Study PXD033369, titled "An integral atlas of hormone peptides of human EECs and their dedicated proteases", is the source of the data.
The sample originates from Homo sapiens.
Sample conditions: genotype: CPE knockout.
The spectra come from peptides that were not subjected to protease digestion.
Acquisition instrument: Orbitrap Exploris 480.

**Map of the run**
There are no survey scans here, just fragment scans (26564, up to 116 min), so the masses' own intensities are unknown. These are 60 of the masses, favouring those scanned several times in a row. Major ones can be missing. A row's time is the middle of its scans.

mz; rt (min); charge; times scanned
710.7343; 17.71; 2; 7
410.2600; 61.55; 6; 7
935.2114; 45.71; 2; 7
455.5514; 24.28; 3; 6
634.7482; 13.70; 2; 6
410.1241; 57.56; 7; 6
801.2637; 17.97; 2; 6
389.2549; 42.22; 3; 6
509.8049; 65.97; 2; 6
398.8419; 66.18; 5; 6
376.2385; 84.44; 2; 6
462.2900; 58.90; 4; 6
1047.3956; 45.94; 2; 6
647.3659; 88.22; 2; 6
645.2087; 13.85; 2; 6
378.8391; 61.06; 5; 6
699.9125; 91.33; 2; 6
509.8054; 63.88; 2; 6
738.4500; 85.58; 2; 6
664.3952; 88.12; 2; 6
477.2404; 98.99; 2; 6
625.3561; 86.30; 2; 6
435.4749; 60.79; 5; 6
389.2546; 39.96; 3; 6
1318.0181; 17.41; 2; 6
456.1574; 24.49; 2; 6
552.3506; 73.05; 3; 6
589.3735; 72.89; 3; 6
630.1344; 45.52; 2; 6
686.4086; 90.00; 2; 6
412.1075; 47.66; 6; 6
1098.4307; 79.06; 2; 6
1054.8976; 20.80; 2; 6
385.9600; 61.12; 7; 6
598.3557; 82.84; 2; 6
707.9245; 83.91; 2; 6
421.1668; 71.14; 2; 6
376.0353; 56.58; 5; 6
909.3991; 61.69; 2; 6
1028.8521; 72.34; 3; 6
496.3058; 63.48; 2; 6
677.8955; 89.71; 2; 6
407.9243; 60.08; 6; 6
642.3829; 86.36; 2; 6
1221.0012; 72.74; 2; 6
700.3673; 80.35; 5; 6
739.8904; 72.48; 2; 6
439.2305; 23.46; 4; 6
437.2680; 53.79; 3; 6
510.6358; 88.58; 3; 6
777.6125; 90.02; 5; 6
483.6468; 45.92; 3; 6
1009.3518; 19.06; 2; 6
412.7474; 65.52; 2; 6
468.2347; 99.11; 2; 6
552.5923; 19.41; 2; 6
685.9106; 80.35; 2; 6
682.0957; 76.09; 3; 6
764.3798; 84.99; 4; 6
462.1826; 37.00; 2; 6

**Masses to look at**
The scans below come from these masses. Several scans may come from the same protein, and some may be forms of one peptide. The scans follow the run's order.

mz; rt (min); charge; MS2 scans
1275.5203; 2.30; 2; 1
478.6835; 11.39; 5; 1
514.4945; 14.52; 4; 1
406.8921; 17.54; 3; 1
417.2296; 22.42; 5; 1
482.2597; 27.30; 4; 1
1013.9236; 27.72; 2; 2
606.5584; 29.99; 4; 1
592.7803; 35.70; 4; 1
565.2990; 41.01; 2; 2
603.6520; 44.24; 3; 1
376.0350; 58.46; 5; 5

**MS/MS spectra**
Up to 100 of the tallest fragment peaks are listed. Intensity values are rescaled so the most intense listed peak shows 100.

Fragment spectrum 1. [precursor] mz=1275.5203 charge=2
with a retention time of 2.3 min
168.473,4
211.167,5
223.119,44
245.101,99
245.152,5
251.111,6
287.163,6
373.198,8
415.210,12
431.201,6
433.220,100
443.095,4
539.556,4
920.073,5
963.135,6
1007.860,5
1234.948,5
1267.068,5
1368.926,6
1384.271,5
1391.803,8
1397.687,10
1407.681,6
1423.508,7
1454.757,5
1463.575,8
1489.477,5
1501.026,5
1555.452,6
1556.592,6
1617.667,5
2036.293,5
Proposed peptide: no confident match

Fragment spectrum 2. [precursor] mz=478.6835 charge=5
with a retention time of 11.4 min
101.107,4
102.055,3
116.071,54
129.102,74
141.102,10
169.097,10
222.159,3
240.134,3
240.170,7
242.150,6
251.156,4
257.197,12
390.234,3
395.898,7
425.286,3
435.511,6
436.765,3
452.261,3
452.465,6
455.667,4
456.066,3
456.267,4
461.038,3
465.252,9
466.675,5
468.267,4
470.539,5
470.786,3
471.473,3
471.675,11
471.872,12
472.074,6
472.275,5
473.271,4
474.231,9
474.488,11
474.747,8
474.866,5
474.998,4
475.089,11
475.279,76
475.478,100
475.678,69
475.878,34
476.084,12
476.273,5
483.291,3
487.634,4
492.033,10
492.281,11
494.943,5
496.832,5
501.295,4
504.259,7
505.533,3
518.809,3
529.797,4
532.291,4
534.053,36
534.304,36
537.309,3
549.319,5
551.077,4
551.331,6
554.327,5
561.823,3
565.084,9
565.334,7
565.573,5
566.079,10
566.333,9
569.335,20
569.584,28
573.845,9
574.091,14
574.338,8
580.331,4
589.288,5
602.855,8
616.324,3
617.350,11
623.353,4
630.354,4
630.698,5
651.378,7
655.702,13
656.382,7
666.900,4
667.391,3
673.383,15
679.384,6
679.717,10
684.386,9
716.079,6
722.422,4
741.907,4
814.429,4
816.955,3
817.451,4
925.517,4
Proposed peptide: KKPAPEKKPAEKKPTTEEKKP
Chance of being right: 0.99
Assigned peaks:
m/z 116.071: y1+
m/z 501.295: y4+
m/z 251.156: y4++
m/z 630.354: y5+
m/z 465.252: y8++
m/z 395.898: y10+++
m/z 741.907: y13++
m/z 494.943: y13+++
m/z 580.331: y15+++
m/z 623.353: y16+++
m/z 655.702: y17+++
m/z 679.384: y18+++
m/z 257.197: b2+
m/z 129.102: b2++
m/z 425.286: b4+
m/z 651.378: b6+
m/z 602.855: b11++
m/z 666.900: b12++
m/z 487.634: b13+++
m/z 673.383: b18+++
m/z 716.079: b19+++
m/z 483.291: y4-H2O+
m/z 242.150: y4-H2O++
m/z 814.429: y7-H2O+
m/z 684.386: y12-H2O++
m/z 925.517: y16-H2O++
m/z 240.170: b2-NH3+
m/z 101.107: a1+
m/z 475.089: precursor-H2O^5
m/z 475.279: precursor-NH3^5
m/z 554.327: int PAEKK
m/z 102.055: imm. E
m/z 475.478: precursor-NH3^5 iso1
m/z 475.678: precursor-NH3^5 iso2
m/z 475.878: precursor-NH3^5 iso3
m/z 679.717: y18+++ iso1

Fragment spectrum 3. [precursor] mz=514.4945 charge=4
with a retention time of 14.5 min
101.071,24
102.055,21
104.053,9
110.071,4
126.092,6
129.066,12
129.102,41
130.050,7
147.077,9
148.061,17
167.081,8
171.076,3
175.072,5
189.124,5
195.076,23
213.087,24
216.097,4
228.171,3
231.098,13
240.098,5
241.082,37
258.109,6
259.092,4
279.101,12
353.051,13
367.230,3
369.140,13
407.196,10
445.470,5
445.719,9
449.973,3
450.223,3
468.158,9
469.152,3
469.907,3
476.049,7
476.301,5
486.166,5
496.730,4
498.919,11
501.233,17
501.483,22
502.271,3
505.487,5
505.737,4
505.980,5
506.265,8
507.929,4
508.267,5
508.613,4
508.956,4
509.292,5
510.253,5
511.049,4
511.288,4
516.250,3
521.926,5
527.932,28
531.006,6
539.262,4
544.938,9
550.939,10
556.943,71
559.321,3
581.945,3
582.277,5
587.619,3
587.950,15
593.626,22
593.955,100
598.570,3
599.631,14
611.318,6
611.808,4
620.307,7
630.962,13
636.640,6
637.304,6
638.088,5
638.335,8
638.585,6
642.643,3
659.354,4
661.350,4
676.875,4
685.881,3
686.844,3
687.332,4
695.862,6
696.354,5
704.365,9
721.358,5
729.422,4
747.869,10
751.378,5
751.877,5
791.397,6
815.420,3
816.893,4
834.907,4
Proposed peptide: EEQSSSSVKKDETNVKME
Chance of being right: 0.99
Assigned peaks:
m/z 148.061: y1+
m/z 279.101: y2+
m/z 407.196: y3+
m/z 506.265: y4+
m/z 620.307: y5+
m/z 721.358: y6+
m/z 611.318: y10++
m/z 704.365: y12++
m/z 469.907: y12+++
m/z 747.869: y13++
m/z 498.919: y13+++
m/z 791.397: y14++
m/z 527.932: y14+++
m/z 834.907: y15++
m/z 556.943: y15+++
m/z 599.631: y16+++
m/z 449.973: y16++++
m/z 642.643: y17+++
m/z 259.092: b2+
m/z 636.640: b17+++
m/z 130.050: y1-H2O+
m/z 241.082: b2-H2O+
m/z 369.140: b3-H2O+
m/z 102.055: a1+
m/z 231.098: a2+
m/z 101.071: imm. Q
m/z 104.053: imm. M
m/z 450.223: y16++++ iso1

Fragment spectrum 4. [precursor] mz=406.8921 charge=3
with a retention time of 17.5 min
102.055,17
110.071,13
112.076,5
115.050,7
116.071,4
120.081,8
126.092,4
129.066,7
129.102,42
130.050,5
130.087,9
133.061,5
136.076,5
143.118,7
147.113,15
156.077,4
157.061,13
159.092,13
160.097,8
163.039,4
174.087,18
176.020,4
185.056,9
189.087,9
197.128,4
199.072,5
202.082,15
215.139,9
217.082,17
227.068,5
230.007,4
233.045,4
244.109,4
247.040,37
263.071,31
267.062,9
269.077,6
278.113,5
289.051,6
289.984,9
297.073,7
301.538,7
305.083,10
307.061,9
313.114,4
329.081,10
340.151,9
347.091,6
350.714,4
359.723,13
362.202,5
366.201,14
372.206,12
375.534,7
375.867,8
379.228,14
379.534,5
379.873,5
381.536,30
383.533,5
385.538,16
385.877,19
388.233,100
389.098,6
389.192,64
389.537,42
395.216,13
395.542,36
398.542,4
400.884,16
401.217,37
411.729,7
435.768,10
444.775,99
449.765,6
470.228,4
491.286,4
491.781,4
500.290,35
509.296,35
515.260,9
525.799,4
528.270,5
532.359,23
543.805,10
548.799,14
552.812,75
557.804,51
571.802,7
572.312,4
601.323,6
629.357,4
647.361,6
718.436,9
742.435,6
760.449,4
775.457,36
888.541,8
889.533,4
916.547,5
Proposed peptide: NSELGWTRKK
Chance of being right: 0.99
Assigned peaks:
m/z 147.113: y1+
m/z 532.359: y4+
m/z 718.436: y5+
m/z 359.723: y5++
m/z 775.457: y6+
m/z 388.233: y6++
m/z 888.541: y7+
m/z 444.775: y7++
m/z 509.296: y8++
m/z 552.812: y9++
m/z 202.082: b2+
m/z 129.102: y1-H2O+
m/z 130.087: y1-NH3+
m/z 350.714: y5-H2O++
m/z 379.228: y6-H2O++
m/z 435.768: y7-H2O++
m/z 500.290: y8-H2O++
m/z 543.805: y9-H2O++
m/z 185.056: b2-NH3+
m/z 313.114: b3-H2O+
m/z 528.270: b9-NH3++
m/z 174.087: a2+
m/z 400.884: precursor-H2O+++
m/z 401.217: precursor-NH3+++
m/z 189.087: int SE-CO
m/z 199.072: int SE-H2O
m/z 217.082: int SE
m/z 244.109: int GW
m/z 102.055: imm. E
m/z 159.092: imm. W

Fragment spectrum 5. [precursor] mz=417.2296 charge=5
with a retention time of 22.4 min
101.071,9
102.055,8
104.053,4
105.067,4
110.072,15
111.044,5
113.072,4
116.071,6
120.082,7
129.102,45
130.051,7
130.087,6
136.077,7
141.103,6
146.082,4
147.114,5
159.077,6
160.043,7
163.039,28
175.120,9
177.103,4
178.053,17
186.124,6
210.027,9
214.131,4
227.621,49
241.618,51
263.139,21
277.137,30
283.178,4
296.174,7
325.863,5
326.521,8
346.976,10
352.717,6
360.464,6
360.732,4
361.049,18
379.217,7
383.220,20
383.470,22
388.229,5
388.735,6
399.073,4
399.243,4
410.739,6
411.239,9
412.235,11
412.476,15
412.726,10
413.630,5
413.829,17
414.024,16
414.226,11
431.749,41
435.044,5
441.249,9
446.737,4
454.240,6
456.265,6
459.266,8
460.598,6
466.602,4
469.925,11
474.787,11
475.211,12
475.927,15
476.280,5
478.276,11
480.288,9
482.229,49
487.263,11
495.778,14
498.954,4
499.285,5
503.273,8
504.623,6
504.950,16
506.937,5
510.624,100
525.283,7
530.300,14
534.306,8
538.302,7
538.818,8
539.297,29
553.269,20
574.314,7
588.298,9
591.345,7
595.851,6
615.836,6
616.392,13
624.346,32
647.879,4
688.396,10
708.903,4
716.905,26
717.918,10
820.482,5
Proposed peptide: GRMHAPGKGLSQSALPYRR
Chance of being right: 0.99
Assigned peaks:
m/z 175.120: y1+
m/z 591.345: y4+
m/z 296.174: y4++
m/z 352.717: y5++
m/z 388.229: y6++
m/z 431.749: y7++
m/z 495.778: y8++
m/z 539.297: y9++
m/z 624.346: y11++
m/z 688.396: y12++
m/z 459.266: y12+++
m/z 716.905: y13++
m/z 478.276: y13+++
m/z 510.624: y14+++
m/z 534.306: y15+++
m/z 214.131: b2+
m/z 482.229: b4+
m/z 241.618: b4++
m/z 553.269: b5+
m/z 277.137: b5++
m/z 446.737: b9++
m/z 503.273: b10++
m/z 574.314: y4-NH3+
m/z 487.263: y8-NH3++
m/z 615.836: y11-NH3++
m/z 413.630: precursor-H2O^5
m/z 413.829: precursor-NH3^5
m/z 159.077: int SA
m/z 186.124: int GK
m/z 283.178: int PGK
m/z 101.071: imm. Q
m/z 104.053: imm. M
m/z 110.072: imm. H
m/z 136.077: imm. Y

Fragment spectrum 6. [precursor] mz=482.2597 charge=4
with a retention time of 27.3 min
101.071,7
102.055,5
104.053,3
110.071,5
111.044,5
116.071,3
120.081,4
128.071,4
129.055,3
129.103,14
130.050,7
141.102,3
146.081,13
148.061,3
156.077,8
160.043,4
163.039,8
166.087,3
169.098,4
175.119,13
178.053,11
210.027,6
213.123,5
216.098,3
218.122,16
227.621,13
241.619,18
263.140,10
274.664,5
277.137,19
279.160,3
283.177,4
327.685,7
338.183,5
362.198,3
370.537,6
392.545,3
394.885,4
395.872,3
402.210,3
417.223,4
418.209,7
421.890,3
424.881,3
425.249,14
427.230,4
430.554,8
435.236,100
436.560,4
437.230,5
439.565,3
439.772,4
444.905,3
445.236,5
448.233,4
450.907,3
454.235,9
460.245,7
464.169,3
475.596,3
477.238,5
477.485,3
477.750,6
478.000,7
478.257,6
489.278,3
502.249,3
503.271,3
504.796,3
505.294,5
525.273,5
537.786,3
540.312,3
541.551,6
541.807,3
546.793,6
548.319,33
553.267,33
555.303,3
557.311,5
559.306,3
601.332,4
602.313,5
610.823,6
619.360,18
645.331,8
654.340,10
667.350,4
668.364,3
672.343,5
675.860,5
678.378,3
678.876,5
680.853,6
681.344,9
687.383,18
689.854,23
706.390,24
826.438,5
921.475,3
Compared with scan 5, the neutral mass is about 156.10 Da lighter. Recurring here: scan 5's b4++, b5+, b5++, b10++ and y1+. Moved by the same mass, divided by the ion's charge: that scan's y4+ to 435.236 (y3+ here), y4++ to 218.122 (y3++ here), y5++ to 274.664 (y4++ here).
Proposed peptide: GRMHAPGKGLSQSALPYR
Chance of being right: 0.99
Assigned peaks:
m/z 175.119: y1+
m/z 338.183: y2+
m/z 435.236: y3+
m/z 218.122: y3++
m/z 548.319: y4+
m/z 274.664: y4++
m/z 619.360: y5+
m/z 706.390: y6+
m/z 921.475: y8+
m/z 687.383: y13++
m/z 241.619: b4++
m/z 553.267: b5+
m/z 277.137: b5++
m/z 503.271: b10++
m/z 546.793: b11++
m/z 610.823: b12++
m/z 654.340: b13++
m/z 436.560: b13+++
m/z 689.854: b14++
m/z 460.245: b14+++
m/z 417.223: y3-H2O+
m/z 418.209: y3-NH3+
m/z 601.332: y11-H2O++
m/z 678.378: y13-H2O++
m/z 678.876: y13-NH3++
m/z 537.786: b11-H2O++
m/z 602.313: b12-NH3++
m/z 645.331: b13-H2O++
m/z 680.853: b14-H2O++
m/z 681.344: b14-NH3++
m/z 525.273: a5+
m/z 478.000: precursor-NH3++++
m/z 141.102: int AP-CO
m/z 169.098: int AP
m/z 216.098: int SQ
m/z 283.177: int PGK
m/z 540.312: int PGKGLS
m/z 101.071: imm. Q
m/z 104.053: imm. M
m/z 110.071: imm. H

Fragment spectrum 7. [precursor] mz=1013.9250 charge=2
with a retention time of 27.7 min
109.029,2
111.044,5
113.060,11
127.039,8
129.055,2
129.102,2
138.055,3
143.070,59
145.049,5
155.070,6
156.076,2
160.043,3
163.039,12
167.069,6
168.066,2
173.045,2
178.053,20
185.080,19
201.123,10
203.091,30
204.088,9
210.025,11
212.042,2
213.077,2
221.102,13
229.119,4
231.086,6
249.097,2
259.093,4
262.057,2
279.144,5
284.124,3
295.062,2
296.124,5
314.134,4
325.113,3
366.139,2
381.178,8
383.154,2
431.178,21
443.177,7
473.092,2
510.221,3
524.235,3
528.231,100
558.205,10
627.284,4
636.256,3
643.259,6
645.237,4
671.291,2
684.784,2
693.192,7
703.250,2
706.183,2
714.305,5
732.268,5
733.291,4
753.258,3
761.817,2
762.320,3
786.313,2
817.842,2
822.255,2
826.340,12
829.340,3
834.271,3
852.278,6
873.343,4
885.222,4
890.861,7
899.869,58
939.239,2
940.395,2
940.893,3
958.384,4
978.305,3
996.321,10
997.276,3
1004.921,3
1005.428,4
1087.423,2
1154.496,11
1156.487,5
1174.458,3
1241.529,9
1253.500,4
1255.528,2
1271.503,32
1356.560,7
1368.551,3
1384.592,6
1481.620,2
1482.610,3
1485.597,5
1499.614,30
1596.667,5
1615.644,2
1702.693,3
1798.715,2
Proposed peptide: DLPSEEDSPREEDPPGEE
Chance of being right: 0.99
Assigned peaks:
m/z 431.178: y4+
m/z 528.231: y5+
m/z 643.259: y6+
m/z 1154.496: y10+
m/z 1241.529: y11+
m/z 1356.560: y12+
m/z 1485.597: y13+
m/z 1798.715: y16+
m/z 899.869: y16++
m/z 229.119: b2+
m/z 671.291: b6+
m/z 786.313: b7+
m/z 873.343: b8+
m/z 1384.592: b12+
m/z 1499.614: b13+
m/z 1596.667: b14+
m/z 940.395: b17++
m/z 259.093: y2-H2O+
m/z 510.221: y5-H2O+
m/z 890.861: y16-H2O++
m/z 524.235: b5-H2O+
m/z 201.123: a2+
m/z 1004.921: precursor-H2O++
m/z 284.124: int PGE
m/z 296.124: int PSE-H2O
m/z 314.134: int PSE
m/z 381.178: int PPGE
m/z 443.177: int PSEE
m/z 558.205: int PSEED
m/z 645.237: int PSEEDS
m/z 940.893: b17++ iso1
m/z 1005.428: precursor-H2O++ iso1

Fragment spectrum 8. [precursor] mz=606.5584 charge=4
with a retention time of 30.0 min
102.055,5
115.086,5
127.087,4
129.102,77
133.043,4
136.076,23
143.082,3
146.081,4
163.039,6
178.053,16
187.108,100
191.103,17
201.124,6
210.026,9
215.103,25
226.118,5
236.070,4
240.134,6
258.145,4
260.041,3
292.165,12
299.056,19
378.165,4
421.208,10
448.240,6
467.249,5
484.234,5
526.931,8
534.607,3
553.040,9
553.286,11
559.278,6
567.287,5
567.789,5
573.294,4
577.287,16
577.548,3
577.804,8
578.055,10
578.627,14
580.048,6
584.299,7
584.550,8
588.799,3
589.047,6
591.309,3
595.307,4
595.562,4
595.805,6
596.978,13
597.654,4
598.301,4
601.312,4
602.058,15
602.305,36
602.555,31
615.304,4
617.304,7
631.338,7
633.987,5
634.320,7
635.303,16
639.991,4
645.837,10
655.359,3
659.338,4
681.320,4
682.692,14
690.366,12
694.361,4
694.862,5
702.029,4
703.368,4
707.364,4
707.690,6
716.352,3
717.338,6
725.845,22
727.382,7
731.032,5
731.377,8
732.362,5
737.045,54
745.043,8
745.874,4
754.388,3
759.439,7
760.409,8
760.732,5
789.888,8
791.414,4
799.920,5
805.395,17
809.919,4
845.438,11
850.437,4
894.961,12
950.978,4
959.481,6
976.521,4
Proposed peptide: DVYKEPLKC(+57.02)GVSNKDIEKETA
Chance of being right: 0.99
Assigned peaks:
m/z 191.103: y2+
m/z 448.240: y4+
m/z 577.287: y5+
m/z 690.366: y6+
m/z 805.395: y7+
m/z 467.249: y8++
m/z 567.789: y10++
m/z 645.837: y12++
m/z 725.845: y13++
m/z 484.234: y13+++
m/z 789.888: y14++
m/z 526.931: y14+++
m/z 894.961: y16++
m/z 596.978: y16+++
m/z 959.481: y17++
m/z 639.991: y17+++
m/z 682.692: y18+++
m/z 737.045: y19+++
m/z 577.804: y20++++
m/z 215.103: b2+
m/z 378.165: b3+
m/z 635.303: b5+
m/z 732.362: b6+
m/z 845.438: b7+
m/z 567.287: b9++
m/z 595.805: b10++
m/z 745.874: b13++
m/z 809.919: b14++
m/z 578.627: b15+++
m/z 659.338: b17+++
m/z 702.029: b18+++
m/z 745.043: b19+++
m/z 559.278: y5-H2O+
m/z 717.338: y13-NH3++
m/z 950.978: y17-NH3++
m/z 187.108: a2+
m/z 602.058: precursor-H2O++++
m/z 602.305: precursor-NH3++++
m/z 240.134: int KE-H2O
m/z 258.145: int KE
m/z 292.165: int YK
m/z 421.208: int YKE
m/z 655.359: int PLKC(+57.02)GV
m/z 102.055: imm. E
m/z 133.043: imm. C(cam)
m/z 136.076: imm. Y
m/z 578.055: y20++++ iso1
m/z 602.555: precursor-NH3++++ iso1

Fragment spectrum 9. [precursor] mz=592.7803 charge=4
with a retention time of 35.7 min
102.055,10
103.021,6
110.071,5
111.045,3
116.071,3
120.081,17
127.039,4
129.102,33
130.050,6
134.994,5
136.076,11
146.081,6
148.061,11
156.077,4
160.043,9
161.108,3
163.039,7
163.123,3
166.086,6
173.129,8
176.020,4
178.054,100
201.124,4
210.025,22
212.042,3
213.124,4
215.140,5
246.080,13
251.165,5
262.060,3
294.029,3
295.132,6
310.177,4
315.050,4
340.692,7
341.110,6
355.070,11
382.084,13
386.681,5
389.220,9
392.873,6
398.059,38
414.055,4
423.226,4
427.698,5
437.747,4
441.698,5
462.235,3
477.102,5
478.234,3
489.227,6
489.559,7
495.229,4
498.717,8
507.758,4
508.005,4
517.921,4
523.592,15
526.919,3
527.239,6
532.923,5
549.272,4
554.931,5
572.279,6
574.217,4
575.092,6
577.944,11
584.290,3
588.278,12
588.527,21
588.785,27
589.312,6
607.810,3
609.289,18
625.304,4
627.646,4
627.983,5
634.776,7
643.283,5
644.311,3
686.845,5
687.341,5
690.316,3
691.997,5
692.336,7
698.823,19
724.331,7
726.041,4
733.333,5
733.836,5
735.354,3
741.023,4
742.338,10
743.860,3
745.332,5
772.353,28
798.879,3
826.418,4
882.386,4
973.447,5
Proposed peptide: (-17.03)-QGGDFTRHNGTGGKSIYGEKFE
Chance of being right: 0.99
Assigned peaks:
m/z 148.061: y1+
m/z 295.132: y2+
m/z 423.226: y3+
m/z 609.289: y5+
m/z 772.353: y6+
m/z 386.681: y6++
m/z 607.810: y11++
m/z 686.845: y13++
m/z 743.860: y14++
m/z 627.646: y17+++
m/z 341.110: b4+
m/z 745.332: b7+
m/z 882.386: b8+
m/z 441.698: b8++
m/z 498.717: b9++
m/z 634.776: b13++
m/z 698.823: b14++
m/z 742.338: b15++
m/z 495.229: b15+++
m/z 798.879: b16++
m/z 532.923: b16+++
m/z 973.447: b19++
m/z 691.997: b20+++
m/z 741.023: b21+++
m/z 130.050: y1-H2O+
m/z 735.354: y14-NH3++
m/z 690.316: b14-NH3++
m/z 733.333: b15-H2O++
m/z 588.278: precursor-H2O++++
m/z 588.527: precursor-NH3++++
m/z 462.235: int GEKF
m/z 478.234: int YGEK
m/z 102.055: imm. E
m/z 110.071: imm. H
m/z 120.081: imm. F
m/z 136.076: imm. Y
m/z 627.983: y17+++ iso1
m/z 687.341: y13++ iso1
m/z 692.336: b20+++ iso1
m/z 733.836: b15-H2O++ iso1

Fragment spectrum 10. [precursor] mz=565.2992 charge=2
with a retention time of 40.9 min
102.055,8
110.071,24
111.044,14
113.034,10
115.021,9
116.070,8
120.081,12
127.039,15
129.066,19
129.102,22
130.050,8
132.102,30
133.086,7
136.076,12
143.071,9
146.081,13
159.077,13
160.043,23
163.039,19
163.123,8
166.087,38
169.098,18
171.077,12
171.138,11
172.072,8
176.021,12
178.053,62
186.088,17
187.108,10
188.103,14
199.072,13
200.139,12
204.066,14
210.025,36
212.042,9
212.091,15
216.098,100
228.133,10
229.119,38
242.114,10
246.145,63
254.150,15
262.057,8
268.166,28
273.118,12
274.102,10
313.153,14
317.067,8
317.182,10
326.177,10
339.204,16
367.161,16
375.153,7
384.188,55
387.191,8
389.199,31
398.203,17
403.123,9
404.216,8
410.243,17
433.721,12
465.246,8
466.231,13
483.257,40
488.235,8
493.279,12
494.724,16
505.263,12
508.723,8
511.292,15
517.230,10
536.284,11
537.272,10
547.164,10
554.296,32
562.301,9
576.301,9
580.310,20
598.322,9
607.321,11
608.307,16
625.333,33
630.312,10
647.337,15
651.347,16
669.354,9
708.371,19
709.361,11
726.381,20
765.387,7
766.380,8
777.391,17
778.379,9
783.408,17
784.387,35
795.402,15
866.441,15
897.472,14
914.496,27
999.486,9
Proposed peptide: TNPAVAATSANL
Chance of being right: 0.99
Assigned peaks:
m/z 132.102: y1+
m/z 246.145: y2+
m/z 317.182: y3+
m/z 404.216: y4+
m/z 505.263: y5+
m/z 576.301: y6+
m/z 647.337: y7+
m/z 914.496: y10+
m/z 216.098: b2+
m/z 313.153: b3+
m/z 384.188: b4+
m/z 483.257: b5+
m/z 554.296: b6+
m/z 625.333: b7+
m/z 726.381: b8+
m/z 228.133: y2-H2O+
m/z 229.119: y2-NH3+
m/z 387.191: y4-NH3+
m/z 488.235: y5-NH3+
m/z 630.312: y7-NH3+
m/z 897.472: y10-NH3+
m/z 199.072: b2-NH3+
m/z 367.161: b4-NH3+
m/z 465.246: b5-H2O+
m/z 466.231: b5-NH3+
m/z 536.284: b6-H2O+
m/z 537.272: b6-NH3+
m/z 607.321: b7-H2O+
m/z 608.307: b7-NH3+
m/z 708.371: b8-H2O+
m/z 795.402: b9-H2O+
m/z 866.441: b10-H2O+
m/z 188.103: a2+
m/z 159.077: int SA
m/z 169.098: int PA
m/z 186.088: int AN
m/z 268.166: int PAV
m/z 273.118: int SAN
m/z 339.204: int PAVA
m/z 410.243: int PAVAA
m/z 511.292: int PAVAAT

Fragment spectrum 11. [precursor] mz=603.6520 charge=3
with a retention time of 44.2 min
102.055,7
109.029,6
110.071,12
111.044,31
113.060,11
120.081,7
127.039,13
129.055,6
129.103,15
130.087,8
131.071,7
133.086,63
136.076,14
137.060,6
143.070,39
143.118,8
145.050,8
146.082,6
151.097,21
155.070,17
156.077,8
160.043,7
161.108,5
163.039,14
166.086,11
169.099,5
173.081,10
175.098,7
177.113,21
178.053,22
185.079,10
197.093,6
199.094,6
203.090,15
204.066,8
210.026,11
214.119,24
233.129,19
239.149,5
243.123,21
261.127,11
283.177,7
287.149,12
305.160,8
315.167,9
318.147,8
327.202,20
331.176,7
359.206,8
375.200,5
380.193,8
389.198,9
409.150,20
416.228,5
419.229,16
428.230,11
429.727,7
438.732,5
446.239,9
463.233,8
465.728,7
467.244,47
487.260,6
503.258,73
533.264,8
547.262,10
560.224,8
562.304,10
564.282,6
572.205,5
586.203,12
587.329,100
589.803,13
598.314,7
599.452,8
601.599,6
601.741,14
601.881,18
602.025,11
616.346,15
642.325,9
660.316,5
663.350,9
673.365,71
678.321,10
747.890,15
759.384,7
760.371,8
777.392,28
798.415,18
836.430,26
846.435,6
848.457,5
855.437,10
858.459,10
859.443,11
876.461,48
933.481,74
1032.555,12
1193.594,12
Proposed peptide: VNTPEHVVPYGLGSPRS
Chance of being right: 0.99
Assigned peaks:
m/z 359.206: y3+
m/z 446.239: y4+
m/z 503.258: y5+
m/z 616.346: y6+
m/z 673.365: y7+
m/z 836.430: y8+
m/z 933.481: y9+
m/z 467.244: y9++
m/z 1032.555: y10+
m/z 747.890: y14++
m/z 798.415: y15++
m/z 855.437: y16++
m/z 214.119: b2+
m/z 315.167: b3+
m/z 678.321: b6+
m/z 777.392: b7+
m/z 389.198: b7++
m/z 876.461: b8+
m/z 438.732: b8++
m/z 487.260: b9++
m/z 1193.594: b11+
m/z 428.230: y4-H2O+
m/z 846.435: y16-H2O++
m/z 197.093: b2-NH3+
m/z 660.316: b6-H2O+
m/z 759.384: b7-H2O+
m/z 760.371: b7-NH3+
m/z 380.193: b7-H2O++
m/z 429.727: b8-H2O++
m/z 318.147: int PYG
m/z 463.233: int PEHV
m/z 562.304: int PEHVV
m/z 102.055: imm. E
m/z 110.071: imm. H
m/z 136.076: imm. Y

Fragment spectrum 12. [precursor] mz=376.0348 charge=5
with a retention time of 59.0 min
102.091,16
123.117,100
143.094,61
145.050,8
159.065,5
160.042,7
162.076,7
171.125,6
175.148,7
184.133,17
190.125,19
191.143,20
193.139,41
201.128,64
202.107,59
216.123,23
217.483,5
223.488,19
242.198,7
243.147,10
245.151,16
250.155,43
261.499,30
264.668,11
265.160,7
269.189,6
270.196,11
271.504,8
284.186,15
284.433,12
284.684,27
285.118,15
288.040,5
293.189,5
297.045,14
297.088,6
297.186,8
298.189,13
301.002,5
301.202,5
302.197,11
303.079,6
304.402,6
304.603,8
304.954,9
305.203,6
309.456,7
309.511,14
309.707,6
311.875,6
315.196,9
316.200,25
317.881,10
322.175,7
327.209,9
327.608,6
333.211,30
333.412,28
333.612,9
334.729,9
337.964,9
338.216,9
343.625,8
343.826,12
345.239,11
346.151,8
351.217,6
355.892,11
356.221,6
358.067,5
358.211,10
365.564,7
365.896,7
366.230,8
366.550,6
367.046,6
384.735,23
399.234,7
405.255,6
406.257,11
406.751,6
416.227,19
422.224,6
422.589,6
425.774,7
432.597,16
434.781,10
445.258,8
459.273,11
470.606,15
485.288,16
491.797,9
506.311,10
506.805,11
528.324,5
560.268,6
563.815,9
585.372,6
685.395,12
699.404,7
Proposed peptide: no reliable match

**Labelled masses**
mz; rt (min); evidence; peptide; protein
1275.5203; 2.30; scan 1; unassigned; -
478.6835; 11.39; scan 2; KKPAPEKKPAEKKPTTEEKKP; RPL4
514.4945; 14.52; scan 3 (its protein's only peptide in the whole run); EEQSSSSVKKDETNVKME; HNRNPC (rests on one peptide)
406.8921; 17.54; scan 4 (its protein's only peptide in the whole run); NSELGWTRKK; PAPPA2 (rests on one peptide)
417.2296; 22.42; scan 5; GRMHAPGKGLSQSALPYRR; RPS13
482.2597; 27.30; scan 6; GRMHAPGKGLSQSALPYR; RPS13
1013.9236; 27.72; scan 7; DLPSEEDSPREEDPPGEE; CA9
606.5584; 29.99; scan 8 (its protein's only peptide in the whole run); DVYKEPLKC(+57.02)GVSNKDIEKETA; ADAM9 (rests on one peptide)
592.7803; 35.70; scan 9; (-17.03)-QGGDFTRHNGTGGKSIYGEKFE; PPIA
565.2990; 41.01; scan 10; TNPAVAATSANL; MUC1
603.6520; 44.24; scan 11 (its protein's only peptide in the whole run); VNTPEHVVPYGLGSPRS; EDN1 (rests on one peptide)
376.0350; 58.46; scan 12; unassigned; -

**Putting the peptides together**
- Scans 5 and 6: 2 peptides of Small ribosomal subunit protein uS15 (RPS13, P62277). These scans cover residues 2-20 of its 151 residues.